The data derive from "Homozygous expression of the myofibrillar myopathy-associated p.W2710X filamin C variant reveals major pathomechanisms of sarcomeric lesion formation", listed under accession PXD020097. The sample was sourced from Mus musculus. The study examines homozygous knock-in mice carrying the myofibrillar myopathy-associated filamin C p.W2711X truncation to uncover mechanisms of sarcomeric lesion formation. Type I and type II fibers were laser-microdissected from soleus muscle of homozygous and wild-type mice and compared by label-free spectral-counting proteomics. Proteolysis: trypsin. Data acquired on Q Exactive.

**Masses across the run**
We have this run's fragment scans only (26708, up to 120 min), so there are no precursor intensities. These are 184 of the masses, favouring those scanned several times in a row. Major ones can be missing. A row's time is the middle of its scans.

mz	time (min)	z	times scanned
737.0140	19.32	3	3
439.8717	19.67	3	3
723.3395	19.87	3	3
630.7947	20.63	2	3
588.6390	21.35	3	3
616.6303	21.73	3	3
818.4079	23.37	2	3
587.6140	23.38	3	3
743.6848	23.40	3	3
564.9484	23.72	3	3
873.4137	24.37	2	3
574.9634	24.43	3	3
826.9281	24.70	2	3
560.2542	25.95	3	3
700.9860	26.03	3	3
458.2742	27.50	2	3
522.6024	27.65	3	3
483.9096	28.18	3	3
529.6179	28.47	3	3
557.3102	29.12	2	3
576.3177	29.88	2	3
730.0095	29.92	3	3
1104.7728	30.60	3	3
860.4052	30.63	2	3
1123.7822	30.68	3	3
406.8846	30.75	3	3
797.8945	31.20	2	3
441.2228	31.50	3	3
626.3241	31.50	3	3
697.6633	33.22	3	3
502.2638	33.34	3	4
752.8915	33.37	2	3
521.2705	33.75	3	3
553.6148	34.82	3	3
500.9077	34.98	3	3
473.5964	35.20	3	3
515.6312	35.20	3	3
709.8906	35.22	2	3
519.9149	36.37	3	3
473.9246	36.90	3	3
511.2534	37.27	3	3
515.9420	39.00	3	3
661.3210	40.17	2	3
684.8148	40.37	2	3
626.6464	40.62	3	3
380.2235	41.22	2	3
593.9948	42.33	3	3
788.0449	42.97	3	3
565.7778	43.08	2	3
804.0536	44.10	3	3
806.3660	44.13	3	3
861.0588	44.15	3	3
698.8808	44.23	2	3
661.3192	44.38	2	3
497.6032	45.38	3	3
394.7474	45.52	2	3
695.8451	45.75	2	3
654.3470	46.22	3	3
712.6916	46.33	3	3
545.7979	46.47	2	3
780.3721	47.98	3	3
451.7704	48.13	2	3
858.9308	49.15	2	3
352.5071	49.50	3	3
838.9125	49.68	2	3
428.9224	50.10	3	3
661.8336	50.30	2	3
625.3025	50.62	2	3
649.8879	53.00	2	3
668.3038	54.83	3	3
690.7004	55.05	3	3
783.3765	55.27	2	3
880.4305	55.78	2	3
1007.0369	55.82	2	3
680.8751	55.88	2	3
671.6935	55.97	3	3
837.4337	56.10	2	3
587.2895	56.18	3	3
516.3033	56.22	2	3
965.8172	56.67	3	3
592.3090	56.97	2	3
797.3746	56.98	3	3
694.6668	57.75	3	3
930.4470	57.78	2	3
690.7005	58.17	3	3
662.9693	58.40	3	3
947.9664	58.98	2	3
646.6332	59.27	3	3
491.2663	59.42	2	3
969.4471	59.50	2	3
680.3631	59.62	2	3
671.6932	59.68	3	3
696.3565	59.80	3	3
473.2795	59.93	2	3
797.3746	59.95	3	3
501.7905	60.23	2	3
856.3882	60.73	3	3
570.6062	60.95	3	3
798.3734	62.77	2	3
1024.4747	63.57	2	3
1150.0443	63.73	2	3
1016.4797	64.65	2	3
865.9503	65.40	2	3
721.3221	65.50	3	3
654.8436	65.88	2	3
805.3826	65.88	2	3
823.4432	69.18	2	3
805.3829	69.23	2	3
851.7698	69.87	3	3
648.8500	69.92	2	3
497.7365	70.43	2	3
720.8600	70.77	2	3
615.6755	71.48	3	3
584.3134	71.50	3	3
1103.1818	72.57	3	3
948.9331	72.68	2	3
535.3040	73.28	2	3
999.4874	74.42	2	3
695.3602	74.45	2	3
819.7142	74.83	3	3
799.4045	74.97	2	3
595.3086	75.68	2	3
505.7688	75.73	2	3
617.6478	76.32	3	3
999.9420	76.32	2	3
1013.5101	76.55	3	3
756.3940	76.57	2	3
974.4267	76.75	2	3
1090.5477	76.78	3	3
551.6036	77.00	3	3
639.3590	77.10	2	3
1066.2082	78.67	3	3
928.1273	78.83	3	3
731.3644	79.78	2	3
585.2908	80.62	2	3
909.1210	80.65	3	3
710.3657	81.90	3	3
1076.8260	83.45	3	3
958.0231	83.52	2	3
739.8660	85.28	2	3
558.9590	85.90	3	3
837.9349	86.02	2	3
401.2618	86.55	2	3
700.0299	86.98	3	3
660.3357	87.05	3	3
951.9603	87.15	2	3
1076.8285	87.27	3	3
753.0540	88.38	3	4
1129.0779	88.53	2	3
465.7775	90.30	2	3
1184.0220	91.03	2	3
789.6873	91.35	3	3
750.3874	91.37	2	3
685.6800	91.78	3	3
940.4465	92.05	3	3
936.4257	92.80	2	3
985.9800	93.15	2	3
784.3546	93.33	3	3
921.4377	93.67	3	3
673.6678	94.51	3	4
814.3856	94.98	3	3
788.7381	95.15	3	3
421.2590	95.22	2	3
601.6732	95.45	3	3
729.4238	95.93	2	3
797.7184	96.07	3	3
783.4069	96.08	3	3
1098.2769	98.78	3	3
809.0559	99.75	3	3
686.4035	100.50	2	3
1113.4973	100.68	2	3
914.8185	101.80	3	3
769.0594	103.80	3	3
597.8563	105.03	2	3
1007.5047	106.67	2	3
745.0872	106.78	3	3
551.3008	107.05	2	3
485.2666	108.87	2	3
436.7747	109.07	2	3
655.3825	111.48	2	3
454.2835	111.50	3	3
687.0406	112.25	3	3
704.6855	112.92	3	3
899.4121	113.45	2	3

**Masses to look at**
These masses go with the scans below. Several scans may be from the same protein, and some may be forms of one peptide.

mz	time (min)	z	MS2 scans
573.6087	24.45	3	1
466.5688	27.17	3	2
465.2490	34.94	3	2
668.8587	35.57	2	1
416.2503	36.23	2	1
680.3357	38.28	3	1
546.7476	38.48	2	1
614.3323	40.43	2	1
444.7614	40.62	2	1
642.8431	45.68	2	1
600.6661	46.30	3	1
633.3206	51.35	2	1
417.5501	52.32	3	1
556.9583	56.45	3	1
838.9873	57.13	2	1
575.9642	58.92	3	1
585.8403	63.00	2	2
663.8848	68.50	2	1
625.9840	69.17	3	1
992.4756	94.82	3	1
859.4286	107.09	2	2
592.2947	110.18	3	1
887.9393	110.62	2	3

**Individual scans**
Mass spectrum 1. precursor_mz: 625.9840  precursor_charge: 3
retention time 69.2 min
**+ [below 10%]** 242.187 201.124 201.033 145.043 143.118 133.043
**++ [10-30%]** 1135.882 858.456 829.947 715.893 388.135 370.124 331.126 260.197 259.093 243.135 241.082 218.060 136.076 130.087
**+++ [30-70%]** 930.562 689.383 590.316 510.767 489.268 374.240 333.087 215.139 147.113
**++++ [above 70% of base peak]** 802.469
Candidates, best first:
* C[+57.0215]GDLEEELKIVTN[+0.9840]NLK | 0.70
* C[+57.0215]GDLEEELKIVTNN[+0.9840]LK | 0.30
Same sequence; the site is what is uncertain.
Fragment annotation for the leading candidate: y1-NH3 130.087 | a1 133.043 | y1 147.113 | int(VT) 201.124 | int(LE-CO) 215.139 | b2 218.060 | int(EE-H2O) 241.082 | y2-H2O 242.187 | int(LE) 243.135 | int(EE) 259.093 | y2 260.197 | int(TN[+0.9840]N) 331.126 | b3 333.087 | int(EEE-H2O) 370.124 | y3 374.240 | int(EEE) 388.135 | y4 489.268 | y5 590.316 | y6 689.383 | y12²⁺ 715.893 | y7 802.469 | y14²⁺ 829.947 | y15²⁺ 858.456 | y8 930.562

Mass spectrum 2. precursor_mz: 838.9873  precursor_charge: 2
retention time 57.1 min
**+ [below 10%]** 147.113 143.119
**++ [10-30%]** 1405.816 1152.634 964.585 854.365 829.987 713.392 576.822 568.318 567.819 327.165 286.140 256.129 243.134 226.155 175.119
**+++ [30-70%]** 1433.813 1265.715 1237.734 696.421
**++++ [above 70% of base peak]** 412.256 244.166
Candidates, best first:
* [+57.0215]-LDVTARPIQTLPAPK | 0.35
Fragment annotation: a1 143.119 | y1 147.113 | y2-H2O 226.155 | y2 244.166 | b2 286.140 | y4 412.256 | b10-H2O²⁺ 567.819 | b10-H2O²⁺ M+1 568.318 | b10²⁺ 576.822 | y13²⁺ 696.421 | b6 713.392 | p-H2O²⁺ 829.987 | y9 964.585 | b10 1152.634 | a11 1237.734 | b11 1265.715 | a13 1405.816 | b13 1433.813

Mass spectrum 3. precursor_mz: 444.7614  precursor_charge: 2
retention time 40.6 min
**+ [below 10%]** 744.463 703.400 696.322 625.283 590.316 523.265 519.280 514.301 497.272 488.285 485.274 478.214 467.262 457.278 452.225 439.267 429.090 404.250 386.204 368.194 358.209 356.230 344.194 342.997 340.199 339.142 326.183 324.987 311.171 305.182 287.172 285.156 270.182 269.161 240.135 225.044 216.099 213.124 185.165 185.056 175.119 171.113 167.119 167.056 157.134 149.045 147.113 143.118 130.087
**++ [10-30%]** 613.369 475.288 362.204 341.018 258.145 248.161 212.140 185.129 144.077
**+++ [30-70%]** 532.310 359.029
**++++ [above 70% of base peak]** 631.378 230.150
Candidates, best first:
* [+57.0215]-SLVGLGGTK | 0.90
Fragment annotation: y1-NH3 130.087 | int(GL-CO) 143.118 | y1 147.113 | int(GL) 171.113 | int(GGT) 216.099 | a2 230.150 | b2-H2O 240.135 | y2 248.161 | b2 258.145 | int(LVG) 270.182 | int(GLGG) 285.156 | y3-H2O 287.172 | y3 305.182 | y4-H2O 344.194 | y4 362.204 | y5-H2O 457.278 | y5 475.288 | y6-H2O 514.301 | y6 532.310 | y7-H2O 613.369 | y7 631.378 | y8 744.463

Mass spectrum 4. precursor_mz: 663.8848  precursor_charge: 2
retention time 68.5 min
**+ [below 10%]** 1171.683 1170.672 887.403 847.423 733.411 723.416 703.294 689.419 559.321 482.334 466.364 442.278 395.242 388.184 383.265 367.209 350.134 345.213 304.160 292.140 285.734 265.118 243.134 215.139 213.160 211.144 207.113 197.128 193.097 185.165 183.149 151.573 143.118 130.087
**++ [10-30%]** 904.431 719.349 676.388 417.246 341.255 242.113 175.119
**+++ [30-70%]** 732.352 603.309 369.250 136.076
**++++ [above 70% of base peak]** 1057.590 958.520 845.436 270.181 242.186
Candidates, best first:
* K[+27.9949]LVILEGELER | 0.90
Fragment annotation: y1 175.119 | int(LV-CO) 185.165 | int(LV) 213.160 | int(LE-CO) 215.139 | a2 242.186 | int(LE) 243.134 | b2 270.181 | y2 304.160 | a3 341.255 | b3 369.250 | y3 417.246 | b4 482.334 | y5 603.309 | y6 732.352 | y7 845.436 | y8 958.520 | y9 1057.590 | y10 1170.672

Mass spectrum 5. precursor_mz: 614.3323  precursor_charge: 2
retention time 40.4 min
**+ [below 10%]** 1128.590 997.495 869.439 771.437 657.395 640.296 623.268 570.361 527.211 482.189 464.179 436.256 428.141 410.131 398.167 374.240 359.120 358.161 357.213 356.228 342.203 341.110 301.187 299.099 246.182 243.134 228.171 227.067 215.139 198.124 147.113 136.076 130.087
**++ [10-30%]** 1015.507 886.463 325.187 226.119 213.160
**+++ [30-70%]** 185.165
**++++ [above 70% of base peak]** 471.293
Candidates, best first:
* VLEDNSVPQVK | 0.99
Fragment annotation: y1-NH3 130.087 | y1 147.113 | a2 185.165 | int(PQ-CO) 198.124 | b2 213.160 | int(LE-CO) 215.139 | int(PQ) 226.119 | y2-H2O 228.171 | int(LE) 243.134 | y2 246.182 | int(VPQ) 325.187 | int(EDN-H2O) 341.110 | b3 342.203 | y3-H2O 356.228 | y3-NH3 357.213 | int(LED) 358.161 | int(EDN) 359.120 | y3 374.240 | y4 471.293 | y5 570.361 | b6-H2O 640.296 | y6 657.395 | y7 771.437 | y8-NH3 869.439 | y8 886.463 | y9-H2O 997.495 | y9 1015.507 | y10 1128.590

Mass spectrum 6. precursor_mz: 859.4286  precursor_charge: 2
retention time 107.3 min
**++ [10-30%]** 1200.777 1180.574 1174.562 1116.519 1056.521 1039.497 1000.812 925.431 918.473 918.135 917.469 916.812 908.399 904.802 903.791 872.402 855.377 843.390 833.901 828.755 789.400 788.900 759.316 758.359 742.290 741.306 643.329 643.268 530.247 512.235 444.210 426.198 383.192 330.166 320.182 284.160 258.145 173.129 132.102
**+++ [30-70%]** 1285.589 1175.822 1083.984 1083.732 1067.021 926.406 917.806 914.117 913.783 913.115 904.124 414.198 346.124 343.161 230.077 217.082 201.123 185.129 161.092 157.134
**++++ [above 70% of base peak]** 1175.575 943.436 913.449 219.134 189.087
Candidates, best first:
* AISEELDNALNDITSL | 0.99
Fragment annotation: y1 132.102 | a2 157.134 | b2 185.129 | y2-H2O 201.123 | y2 219.134 | y3 320.182 | int(ISE) 330.166 | int(LDN) 343.161 | int(SEE) 346.124 | b4-H2O 383.192 | int(LDNA) 414.198 | int(NDIT) 444.210 | b5-H2O 512.235 | b5 530.247 | b6 643.329 | b7 758.359 | b8-NH3 855.377 | b8 872.402 | b9-H2O 925.431 | b9-NH3 926.406 | b9 943.436 | b10-NH3 1039.497 | b10 1056.521 | b12 1285.589

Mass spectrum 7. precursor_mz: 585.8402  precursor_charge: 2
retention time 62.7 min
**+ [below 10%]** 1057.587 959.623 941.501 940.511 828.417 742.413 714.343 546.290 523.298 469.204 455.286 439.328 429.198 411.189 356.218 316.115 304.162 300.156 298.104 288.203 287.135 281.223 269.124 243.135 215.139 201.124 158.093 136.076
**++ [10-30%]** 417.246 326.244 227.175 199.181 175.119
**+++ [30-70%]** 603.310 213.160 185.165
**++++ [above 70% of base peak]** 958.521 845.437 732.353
Compared with scan 4, this peptide measures about 156.09 Da lighter. The peaks in common include scan 4's y1, y2, y3, y5, y6, y7, y8 and y9. Moved by the same mass: scan 4's b3 to 213.160 (b2 here), b4 to 326.244 (b3 here).
Candidates, best first:
* LVILEGELER | 0.99
Fragment annotation: y1-NH3 158.093 | y1 175.119 | a2 185.165 | int(IL-CO) 199.181 | b2 213.160 | int(LE-CO) 215.139 | int(IL) 227.175 | int(LE) 243.135 | y2-NH3 287.135 | int(EGE-H2O) 298.104 | int(LEG) 300.156 | y2 304.162 | int(EGE) 316.115 | b3 326.244 | int(ILE) 356.218 | y3 417.246 | int(LEGE) 429.198 | b4 439.328 | int(VILE) 455.286 | y4 546.290 | y5 603.310 | y6-H2O 714.343 | y6 732.353 | y7-NH3 828.417 | y7 845.437 | y8-H2O 940.511 | y8-NH3 941.501 | y8 958.521 | y9 1057.587

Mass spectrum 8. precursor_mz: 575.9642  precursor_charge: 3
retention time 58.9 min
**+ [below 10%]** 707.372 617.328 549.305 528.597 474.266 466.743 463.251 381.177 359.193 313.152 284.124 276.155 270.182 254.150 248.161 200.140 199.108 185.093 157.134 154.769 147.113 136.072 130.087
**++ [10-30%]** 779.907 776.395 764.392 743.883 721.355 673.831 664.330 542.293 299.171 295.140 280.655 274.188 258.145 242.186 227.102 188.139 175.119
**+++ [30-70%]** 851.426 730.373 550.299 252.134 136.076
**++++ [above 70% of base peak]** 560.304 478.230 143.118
Candidates, best first:
* [+57.0215]-LQPPGPEVSGFPSQTK | 0.75
Fragment annotation: y1-NH3 130.087 | a1 143.118 | y1 147.113 | int(PS) 185.093 | int(PE-CO) 199.108 | int(PE) 227.102 | y2 248.161 | int(PPG) 252.134 | y5²⁺ 280.655 | int(GPE) 284.124 | int(PSQ-H2O) 295.140 | b2 299.171 | int(PSQ) 313.152 | y3-NH3 359.193 | int(PGPE) 381.177 | y4 463.251 | y9-H2O²⁺ 466.743 | int(PPGPE) 478.230 | y5-H2O 542.293 | b5 550.299 | y5 560.304 | y6 707.372 | y7 764.392 | b7 776.395 | y8 851.426

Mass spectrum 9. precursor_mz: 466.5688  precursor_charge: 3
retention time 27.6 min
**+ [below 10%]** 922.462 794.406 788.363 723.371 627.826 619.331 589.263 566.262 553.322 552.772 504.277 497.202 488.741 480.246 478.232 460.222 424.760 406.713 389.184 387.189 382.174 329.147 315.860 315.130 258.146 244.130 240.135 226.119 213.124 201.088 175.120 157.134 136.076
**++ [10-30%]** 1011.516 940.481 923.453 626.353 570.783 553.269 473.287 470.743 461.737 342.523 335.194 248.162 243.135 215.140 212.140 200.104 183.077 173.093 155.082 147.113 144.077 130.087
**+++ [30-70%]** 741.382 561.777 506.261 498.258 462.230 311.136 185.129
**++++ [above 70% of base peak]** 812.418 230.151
Candidates, best first:
* [+57.0215]-SLEAQADKYSTK | 0.75
Fragment annotation: y1-NH3 130.087 | imm(Y) 136.076 | y1 147.113 | int(EA-CO) 173.093 | int(EA-H2O) 183.077 | int(AQ) 200.104 | int(EA) 201.088 | int(LE-CO) 215.140 | a2 230.151 | b2-H2O 240.135 | int(LE) 243.135 | int(DK) 244.130 | y2 248.162 | b2 258.146 | int(EAQ-H2O) 311.136 | int(QAD) 315.130 | int(EAQ) 329.147 | y3 335.194 | b3 387.189 | y7²⁺ 406.713 | y8-H2O²⁺ 461.737 | y8-NH3²⁺ 462.230 | y8²⁺ 470.743 | int(ADKY) 478.232 | y4-H2O 480.246 | y4 498.258 | y9²⁺ 506.261 | y10-H2O²⁺ 561.777 | y10²⁺ 570.783 | y5 626.353 | y6-H2O 723.371 | y6 741.382 | y7-H2O 794.406 | y7 812.418 | y8-H2O 922.462 | y8-NH3 923.453 | y8 940.481 | y9 1011.516

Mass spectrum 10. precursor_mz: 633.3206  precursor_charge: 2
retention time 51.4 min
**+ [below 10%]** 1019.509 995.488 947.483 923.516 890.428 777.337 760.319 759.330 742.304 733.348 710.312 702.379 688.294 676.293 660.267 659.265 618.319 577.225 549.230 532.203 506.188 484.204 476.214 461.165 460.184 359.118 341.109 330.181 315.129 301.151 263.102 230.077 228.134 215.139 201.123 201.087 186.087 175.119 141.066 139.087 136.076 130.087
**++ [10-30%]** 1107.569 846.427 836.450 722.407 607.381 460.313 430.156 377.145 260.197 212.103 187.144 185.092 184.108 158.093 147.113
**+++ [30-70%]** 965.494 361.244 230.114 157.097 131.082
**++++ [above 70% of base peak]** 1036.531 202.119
Candidates, best first:
* [+57.0215]-TAAENDFVTLK | 0.85
Fragment annotation: y1-NH3 130.087 | a1 131.082 | y1 147.113 | int(TL-CO) 187.144 | int(AE) 201.087 | int(VT) 201.123 | a2 202.119 | b2-H2O 212.103 | int(TL) 215.139 | int(ND) 230.077 | b2 230.114 | y2 260.197 | int(DF) 263.102 | b3 301.151 | int(AEN) 315.129 | int(END-H2O) 341.109 | int(END) 359.118 | y3 361.244 | int(NDF) 377.145 | int(AEND) 430.156 | y4 460.313 | int(NDFV) 476.214 | int(ENDF) 506.188 | y5 607.381 | b6 659.265 | y6 722.407 | y7 836.450 | y8-H2O 947.483 | y8 965.494 | y9-NH3 1019.509 | y9 1036.531 | y10 1107.569

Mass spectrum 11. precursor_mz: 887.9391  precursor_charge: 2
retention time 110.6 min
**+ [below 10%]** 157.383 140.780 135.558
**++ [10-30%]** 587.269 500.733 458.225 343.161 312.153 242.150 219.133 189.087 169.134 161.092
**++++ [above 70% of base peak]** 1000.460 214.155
Candidates, best first:
* [+57.0215]-AISEELDNALNDITSL | 0.35
Fragment annotation: int(TS-CO) 161.092 | int(TS) 189.087 | a2 214.155 | y2 219.133 | b2 242.150 | int(LDN) 343.161 | b4 458.225 | b5 587.269 | b9 1000.460

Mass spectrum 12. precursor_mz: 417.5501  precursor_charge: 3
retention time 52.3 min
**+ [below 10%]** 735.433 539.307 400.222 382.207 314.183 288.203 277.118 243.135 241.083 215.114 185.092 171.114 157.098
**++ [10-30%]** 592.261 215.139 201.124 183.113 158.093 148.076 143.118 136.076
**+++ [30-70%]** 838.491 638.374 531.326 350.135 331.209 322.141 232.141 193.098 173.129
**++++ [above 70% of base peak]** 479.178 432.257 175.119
Candidates, best first:
* [+57.0215]-YEELQVTVGR | 0.70
Fragment annotation: imm(Y) 136.076 | int(VG) 157.098 | y1-NH3 158.093 | int(VT-CO) 173.129 | y1 175.119 | int(VT-H2O) 183.113 | a1 193.098 | int(VT) 201.124 | y2-NH3 215.114 | int(EL-CO) 215.139 | y2 232.141 | int(EL) 243.135 | y3-NH3 314.183 | a2 322.141 | y3 331.209 | b2 350.135 | y4 432.257 | b3 479.178 | y5 531.326 | b4 592.261

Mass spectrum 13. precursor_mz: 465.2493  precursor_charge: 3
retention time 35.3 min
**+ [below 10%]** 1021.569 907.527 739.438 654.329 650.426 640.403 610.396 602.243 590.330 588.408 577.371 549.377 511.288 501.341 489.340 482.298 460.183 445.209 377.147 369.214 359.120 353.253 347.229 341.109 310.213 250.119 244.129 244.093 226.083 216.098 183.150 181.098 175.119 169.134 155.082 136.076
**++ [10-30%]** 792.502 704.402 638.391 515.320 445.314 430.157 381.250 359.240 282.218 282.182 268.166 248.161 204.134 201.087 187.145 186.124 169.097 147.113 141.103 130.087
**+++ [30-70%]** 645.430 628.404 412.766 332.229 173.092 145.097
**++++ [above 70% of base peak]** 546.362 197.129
Candidates, best first:
* TAAENDFVTLK[+57.0215]K | 0.65
* TAAENDFVTLKK[+57.0215] | 0.05
Same sequence; the site is what is uncertain.
Fragment annotation for the leading candidate: y1-NH3 130.087 | a2 145.097 | y1 147.113 | b2-H2O 155.082 | b2 173.092 | int(AE) 201.087 | int(EN-CO) 216.098 | int(EN-H2O) 226.083 | int(EN) 244.093 | b3 244.129 | y2 332.229 | int(END-H2O) 341.109 | int(END) 359.120 | int(NDF) 377.147 | int(AEND) 430.157 | y3 445.314 | y8²⁺ 511.288 | y4 546.362 | b6 602.243 | y5-NH3 628.404 | y5 645.430 | y6 792.502 | y7 907.527 | y8 1021.569

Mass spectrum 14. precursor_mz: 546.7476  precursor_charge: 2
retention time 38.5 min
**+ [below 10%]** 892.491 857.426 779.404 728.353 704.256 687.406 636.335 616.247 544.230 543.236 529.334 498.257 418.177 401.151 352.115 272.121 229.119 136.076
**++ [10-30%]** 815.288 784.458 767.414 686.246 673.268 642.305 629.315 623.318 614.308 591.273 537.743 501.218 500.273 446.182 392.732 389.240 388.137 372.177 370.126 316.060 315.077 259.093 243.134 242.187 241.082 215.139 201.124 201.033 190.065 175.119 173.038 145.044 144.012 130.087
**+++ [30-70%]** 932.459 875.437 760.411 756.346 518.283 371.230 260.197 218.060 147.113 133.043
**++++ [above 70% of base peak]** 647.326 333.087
Candidates, best first:
* C[+57.0215]GDLEEELK | 0.99
Fragment annotation: y1-NH3 130.087 | a1 133.043 | y1 147.113 | a2 190.065 | int(DL-CO) 201.124 | int(LE-CO) 215.139 | b2 218.060 | int(DL) 229.119 | int(EE-H2O) 241.082 | y2-H2O 242.187 | int(LE) 243.134 | int(EE) 259.093 | y2 260.197 | b3-H2O 315.077 | b3 333.087 | int(EEE-H2O) 370.126 | y3-H2O 371.230 | int(LEE) 372.177 | int(EEE) 388.137 | y3 389.240 | y4-H2O 500.273 | int(LEEE) 501.218 | y4 518.283 | p-H2O²⁺ 537.743 | y5-H2O 629.315 | y5 647.326 | b6-H2O 686.246 | b6 704.256 | y6 760.411 | b7-H2O 815.288 | y7-H2O 857.426 | y7 875.437 | y8 932.459
Probably mixed in: C[+57.0215]REPVNPPSAPSVVK (3+, m/z 546.29): b3 446.182 | y5 529.334 | b4 543.236 | b5 642.305 | y7 687.406 | b6 756.346 | y8 784.458

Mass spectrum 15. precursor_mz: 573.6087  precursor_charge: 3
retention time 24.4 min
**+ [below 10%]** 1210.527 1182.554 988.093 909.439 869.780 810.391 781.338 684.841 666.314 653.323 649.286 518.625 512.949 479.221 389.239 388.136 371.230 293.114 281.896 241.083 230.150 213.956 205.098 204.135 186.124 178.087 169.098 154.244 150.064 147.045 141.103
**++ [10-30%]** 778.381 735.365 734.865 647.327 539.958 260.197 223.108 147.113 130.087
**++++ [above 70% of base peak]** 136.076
Candidates, best first:
* YSTK[+57.0215]EDKYEEEIK | 0.65
Fragment annotation: y1-NH3 130.087 | imm(Y) 136.076 | y1 147.113 | a2 223.108 | y2 260.197 | int(YE) 293.114 | y3-H2O 371.230 | int(EEE) 388.136 | y3 389.239 | y5 647.327 | b5-NH3 649.286 | b5 666.314 | y11²⁺ 734.865 | y11²⁺ M+1 735.365 | y12²⁺ 778.381 | b6 781.338 | y6 810.391 | b7 909.439 | y9 1182.554

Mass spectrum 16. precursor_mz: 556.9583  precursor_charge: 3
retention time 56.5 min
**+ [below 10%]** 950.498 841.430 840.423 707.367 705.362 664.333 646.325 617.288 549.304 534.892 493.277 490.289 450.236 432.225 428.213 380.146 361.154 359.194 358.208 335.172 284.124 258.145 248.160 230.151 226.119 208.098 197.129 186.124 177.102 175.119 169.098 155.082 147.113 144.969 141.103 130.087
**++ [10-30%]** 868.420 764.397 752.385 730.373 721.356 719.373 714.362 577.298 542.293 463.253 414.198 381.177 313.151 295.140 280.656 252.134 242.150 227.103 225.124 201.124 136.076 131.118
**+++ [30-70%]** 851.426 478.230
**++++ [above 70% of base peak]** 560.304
Candidates, best first:
* LQPPGPEVSGFPSQTK | 0.99
Fragment annotation: y1-NH3 130.087 | y1 147.113 | int(PG) 155.082 | b2-NH3 225.124 | int(QP) 226.119 | int(PE) 227.103 | y2-H2O 230.151 | b2 242.150 | y2 248.160 | int(PPG) 252.134 | y5²⁺ 280.656 | int(GPE) 284.124 | int(PSQ-H2O) 295.140 | int(PSQ) 313.151 | y3-H2O 358.208 | y3-NH3 359.194 | int(PGPE) 381.177 | int(PSQT) 414.198 | y4 463.253 | int(PPGPE) 478.230 | b5 493.277 | y5-H2O 542.293 | y5 560.304 | int(PPGPEV) 577.298 | y14-H2O²⁺ 705.362 | y6 707.367 | y14²⁺ 714.362 | b7 719.373 | y7 764.397 | y8 851.426 | y9 950.498

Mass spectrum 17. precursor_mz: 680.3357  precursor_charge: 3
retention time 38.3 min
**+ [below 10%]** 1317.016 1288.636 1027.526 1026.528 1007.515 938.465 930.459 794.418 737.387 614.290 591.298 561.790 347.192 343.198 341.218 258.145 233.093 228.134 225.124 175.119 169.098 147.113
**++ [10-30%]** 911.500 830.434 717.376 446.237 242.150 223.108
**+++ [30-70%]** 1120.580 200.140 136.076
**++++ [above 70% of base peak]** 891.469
Candidates, best first:
* YSESVK[+57.0215]DAQEKLEQAEK | 0.30
Fragment annotation: imm(Y) 136.076 | y1 147.113 | a2 223.108 | b2-H2O 233.093 | y2-H2O 258.145 | y3 347.192 | y6 717.376 | y12²⁺ 737.387 | y14²⁺ 830.434 | y16²⁺ 938.465 | y11 1288.636

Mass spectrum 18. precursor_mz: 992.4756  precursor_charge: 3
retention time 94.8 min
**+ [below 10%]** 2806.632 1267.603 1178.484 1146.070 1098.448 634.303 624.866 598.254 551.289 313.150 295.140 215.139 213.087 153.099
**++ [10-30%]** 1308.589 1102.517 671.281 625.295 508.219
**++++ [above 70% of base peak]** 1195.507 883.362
Candidates, best first:
* VTATYNQSPASFLSSILPSQPDYC[+57.0215]NSK | 0.90
Fragment annotation: int(PD) 213.087 | int(QSP-H2O) 295.140 | int(QSP) 313.150 | y4 508.219 | y10²⁺ 598.254 | y5 671.281 | y7 883.362 | y9 1098.448 | b11-H2O 1102.517 | y10-NH3 1178.484 | y10 1195.507 | b12 1267.603 | y11 1308.589

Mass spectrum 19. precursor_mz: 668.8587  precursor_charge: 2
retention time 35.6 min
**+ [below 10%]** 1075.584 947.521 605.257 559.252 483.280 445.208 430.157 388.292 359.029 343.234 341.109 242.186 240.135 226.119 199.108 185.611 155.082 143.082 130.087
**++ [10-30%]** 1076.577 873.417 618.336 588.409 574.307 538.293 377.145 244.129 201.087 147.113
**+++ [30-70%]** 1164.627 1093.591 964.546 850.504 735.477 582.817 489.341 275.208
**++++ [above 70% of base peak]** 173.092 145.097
Candidates, best first:
* TAAENDFVTLKK | 0.99
Fragment annotation: y1-NH3 130.087 | int(AA) 143.082 | a2 145.097 | y1 147.113 | b2-H2O 155.082 | b2 173.092 | int(AE) 201.087 | b3-H2O 226.119 | int(LK) 242.186 | b3 244.129 | y2 275.208 | int(TLK) 343.234 | int(NDF) 377.145 | y3 388.292 | int(AEND) 430.157 | y4 489.341 | y9-H2O²⁺ 538.293 | y10-NH3²⁺ 574.307 | y10²⁺ 582.817 | y5 588.409 | y11²⁺ 618.336 | y6 735.477 | y7 850.504 | y8-NH3 947.521 | y8 964.546 | y9-H2O 1075.584 | y9 1093.591 | y10 1164.627

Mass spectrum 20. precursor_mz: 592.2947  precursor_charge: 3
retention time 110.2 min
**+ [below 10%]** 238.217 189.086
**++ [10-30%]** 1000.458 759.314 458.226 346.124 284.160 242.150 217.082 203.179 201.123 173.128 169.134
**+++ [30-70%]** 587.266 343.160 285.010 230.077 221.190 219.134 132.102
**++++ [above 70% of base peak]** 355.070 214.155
Candidates, best first:
* [+57.0215]-AISEELDNALNDITSL | 0.35
Fragment annotation: y1 132.102 | int(TS) 189.086 | y2-H2O 201.123 | a2 214.155 | int(SE) 217.082 | y2 219.134 | int(DN) 230.077 | b2 242.150 | int(LDN) 343.160 | int(SEE) 346.124 | b4 458.226 | b5 587.266 | b9 1000.458

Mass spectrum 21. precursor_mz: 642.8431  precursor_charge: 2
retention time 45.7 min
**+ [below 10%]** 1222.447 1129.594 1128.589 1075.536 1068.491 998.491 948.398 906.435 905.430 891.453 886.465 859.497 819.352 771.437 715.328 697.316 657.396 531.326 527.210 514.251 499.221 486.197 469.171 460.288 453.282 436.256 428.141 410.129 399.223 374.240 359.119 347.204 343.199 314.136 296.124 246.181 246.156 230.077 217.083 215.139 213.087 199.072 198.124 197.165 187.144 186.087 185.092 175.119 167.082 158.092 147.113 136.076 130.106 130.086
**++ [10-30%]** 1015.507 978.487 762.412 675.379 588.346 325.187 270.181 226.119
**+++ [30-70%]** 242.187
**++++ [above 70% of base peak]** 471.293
Compared with scan 5, the neutral mass is about 57.02 Da heavier. Recurring here: scan 5's y2, y3, y4, y6, y7, y8, y9 and y10. Moved by the same mass: scan 5's b2 to 270.181, b3 to 399.223.
Candidates, best first:
* [+57.0215]-VLEDNSVPQVK | 0.90
Fragment annotation: y1-NH3 130.086 | y1 147.113 | int(PQ-CO) 198.124 | int(PQ) 226.119 | int(DN) 230.077 | a2 242.187 | y2 246.181 | b2 270.181 | int(VPQ) 325.187 | int(EDN) 359.119 | y3 374.240 | b3 399.223 | y4-H2O 453.282 | y4 471.293 | b4 514.251 | y6 657.396 | b6-H2O 697.316 | b6 715.328 | y7 771.437 | y8 886.465 | y9 1015.507 | y10 1128.589 | y10 M+1 1129.594

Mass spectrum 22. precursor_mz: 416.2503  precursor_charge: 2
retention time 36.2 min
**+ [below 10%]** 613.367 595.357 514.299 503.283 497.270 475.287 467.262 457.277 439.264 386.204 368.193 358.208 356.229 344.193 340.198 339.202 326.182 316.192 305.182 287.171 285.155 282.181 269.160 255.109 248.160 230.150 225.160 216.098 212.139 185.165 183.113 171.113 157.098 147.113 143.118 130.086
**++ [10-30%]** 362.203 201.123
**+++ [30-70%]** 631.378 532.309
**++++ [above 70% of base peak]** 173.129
Relative to scan 3, the neutral mass is about 57.02 Da lighter. The peaks in common include that scan's y1, y2, y3, y4, y5, y6 and y7. Shifted by that mass: that scan's b2 to 201.123.
Candidates, best first:
* SLVGLGGTK | 0.99
Fragment annotation: y1-NH3 130.086 | int(GL-CO) 143.118 | y1 147.113 | int(VG) 157.098 | int(GL) 171.113 | a2 173.129 | b2-H2O 183.113 | b2 201.123 | int(GGT) 216.098 | y2-H2O 230.150 | y2 248.160 | b3-H2O 282.181 | int(GLGG) 285.155 | y3-H2O 287.171 | y3 305.182 | y7²⁺ 316.192 | b4-H2O 339.202 | y4-H2O 344.193 | y4 362.203 | y5-H2O 457.277 | y5 475.287 | y6-H2O 514.299 | y6 532.309 | y7-H2O 613.367 | y7 631.378

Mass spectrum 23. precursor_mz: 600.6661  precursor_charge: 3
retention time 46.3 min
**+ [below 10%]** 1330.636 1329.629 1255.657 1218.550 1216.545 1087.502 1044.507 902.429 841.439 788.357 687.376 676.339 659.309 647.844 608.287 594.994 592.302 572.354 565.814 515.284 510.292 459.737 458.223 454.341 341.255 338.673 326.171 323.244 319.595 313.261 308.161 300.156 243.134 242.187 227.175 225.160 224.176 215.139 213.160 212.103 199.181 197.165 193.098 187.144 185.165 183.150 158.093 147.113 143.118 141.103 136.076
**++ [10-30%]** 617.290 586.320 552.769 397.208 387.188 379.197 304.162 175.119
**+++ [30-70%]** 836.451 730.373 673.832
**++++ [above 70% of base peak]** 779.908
Candidates, best first:
* KLVILEGELERSEER | 0.99
Fragment annotation: y1-NH3 158.093 | y1 175.119 | int(LV-CO) 185.165 | int(IL-CO) 199.181 | int(LV) 213.160 | int(LE-CO) 215.139 | b2-H2O 224.176 | b2-NH3 225.160 | int(IL) 227.175 | b2 242.187 | int(LE) 243.134 | int(LEG) 300.156 | y2 304.162 | a3 313.261 | b3-H2O 323.244 | y5²⁺ 338.673 | b3 341.255 | b4 454.341 | y7²⁺ 459.737 | y9²⁺ 552.769 | p-NH3³⁺ 594.994 | y10-H2O²⁺ 608.287 | y10²⁺ 617.290 | y5-NH3 659.309 | y11²⁺ 673.832 | y5 676.339 | y12²⁺ 730.373 | y13²⁺ 779.908 | y6-NH3 788.357 | y14²⁺ 836.451 | y9-NH3 1087.502 | y10-NH3 1216.545 | y11-NH3 1329.629 | y11-NH3 M+1 1330.636

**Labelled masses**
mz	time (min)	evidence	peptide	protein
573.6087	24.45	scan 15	YSTK[+57.0215]EDKYEEEIK (uncertain)	Tpm2, if the peptide is right
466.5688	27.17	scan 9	[+57.0215]-SLEAQADKYSTK (uncertain)	Tpm2, if the peptide is right
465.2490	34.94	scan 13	TAAENDFVTLK[+57.0215]K (uncertain)	KRT2 of Homo sapiens (or a close relative), a contaminant, if the peptide is right
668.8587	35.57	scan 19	TAAENDFVTLKK	KRT2 of Homo sapiens (or a close relative), a contaminant
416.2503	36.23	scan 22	SLVGLGGTK	KRT2 of Homo sapiens (or a close relative), a contaminant
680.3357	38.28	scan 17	YSESVK[+57.0215]DAQEKLEQAEK (only a guess)	Tpm2, if the peptide is right
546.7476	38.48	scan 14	C[+57.0215]GDLEEELK	Tpm2 (or a close relative)
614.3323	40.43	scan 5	VLEDNSVPQVK	Pdhb
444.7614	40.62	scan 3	[+57.0215]-SLVGLGGTK	KRT2 of Homo sapiens (or a close relative), a contaminant
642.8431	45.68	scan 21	[+57.0215]-VLEDNSVPQVK	Pdhb
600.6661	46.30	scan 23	KLVILEGELERSEER	Tpm2
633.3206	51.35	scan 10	[+57.0215]-TAAENDFVTLK	KRT2 of Homo sapiens (or a close relative), a contaminant
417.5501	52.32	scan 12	[+57.0215]-YEELQVTVGR (uncertain)	KRT2 of Homo sapiens (or a close relative), a contaminant, if the peptide is right
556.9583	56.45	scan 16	LQPPGPEVSGFPSQTK	Myot
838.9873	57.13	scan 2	[+57.0215]-LDVTARPIQTLPAPK (only a guess)	Myot, if the peptide is right
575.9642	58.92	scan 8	[+57.0215]-LQPPGPEVSGFPSQTK (uncertain)	Myot, if the peptide is right
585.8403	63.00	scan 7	LVILEGELER	Tpm2
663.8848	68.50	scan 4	K[+27.9949]LVILEGELER	Tpm2
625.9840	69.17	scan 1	C[+57.0215]GDLEEELKIVTN[+0.9840]NLK (site uncertain)	Tpm2
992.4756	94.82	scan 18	VTATYNQSPASFLSSILPSQPDYC[+57.0215]NSK	Myot
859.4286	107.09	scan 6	AISEELDNALNDITSL	Tpm2
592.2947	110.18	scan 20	[+57.0215]-AISEELDNALNDITSL (only a guess)	Tpm2, if the peptide is right
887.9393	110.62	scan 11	[+57.0215]-AISEELDNALNDITSL (only a guess)	Tpm2, if the peptide is right

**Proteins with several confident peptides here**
- Scans 1, 4, 6, 7, 14 and 23: 6 peptides of Tropomyosin beta chain (Tpm2, P58774). These scans cover residues 168-182, 190-205 and 269-284 of its 284 residues. 1 of the peptides could also come from a close relative. Scans 9, 11, 15, 17 and 20 may belong here too.
- Scans 3, 10, 19 and 22: 3 peptides of Keratin, type II cytoskeletal 2 epidermal (KRT2, P35908, Homo sapiens), a common contaminant. These scans cover residues 62-70 and 276-287 of its 639 residues. Scans 12 and 13 may belong here too.
- Scans 16 and 18: 2 peptides of Myotilin (Myot, Q9JIF9). These scans cover residues 21-36 and 84-110 of its 496 residues. Scans 2 and 8 may belong here too.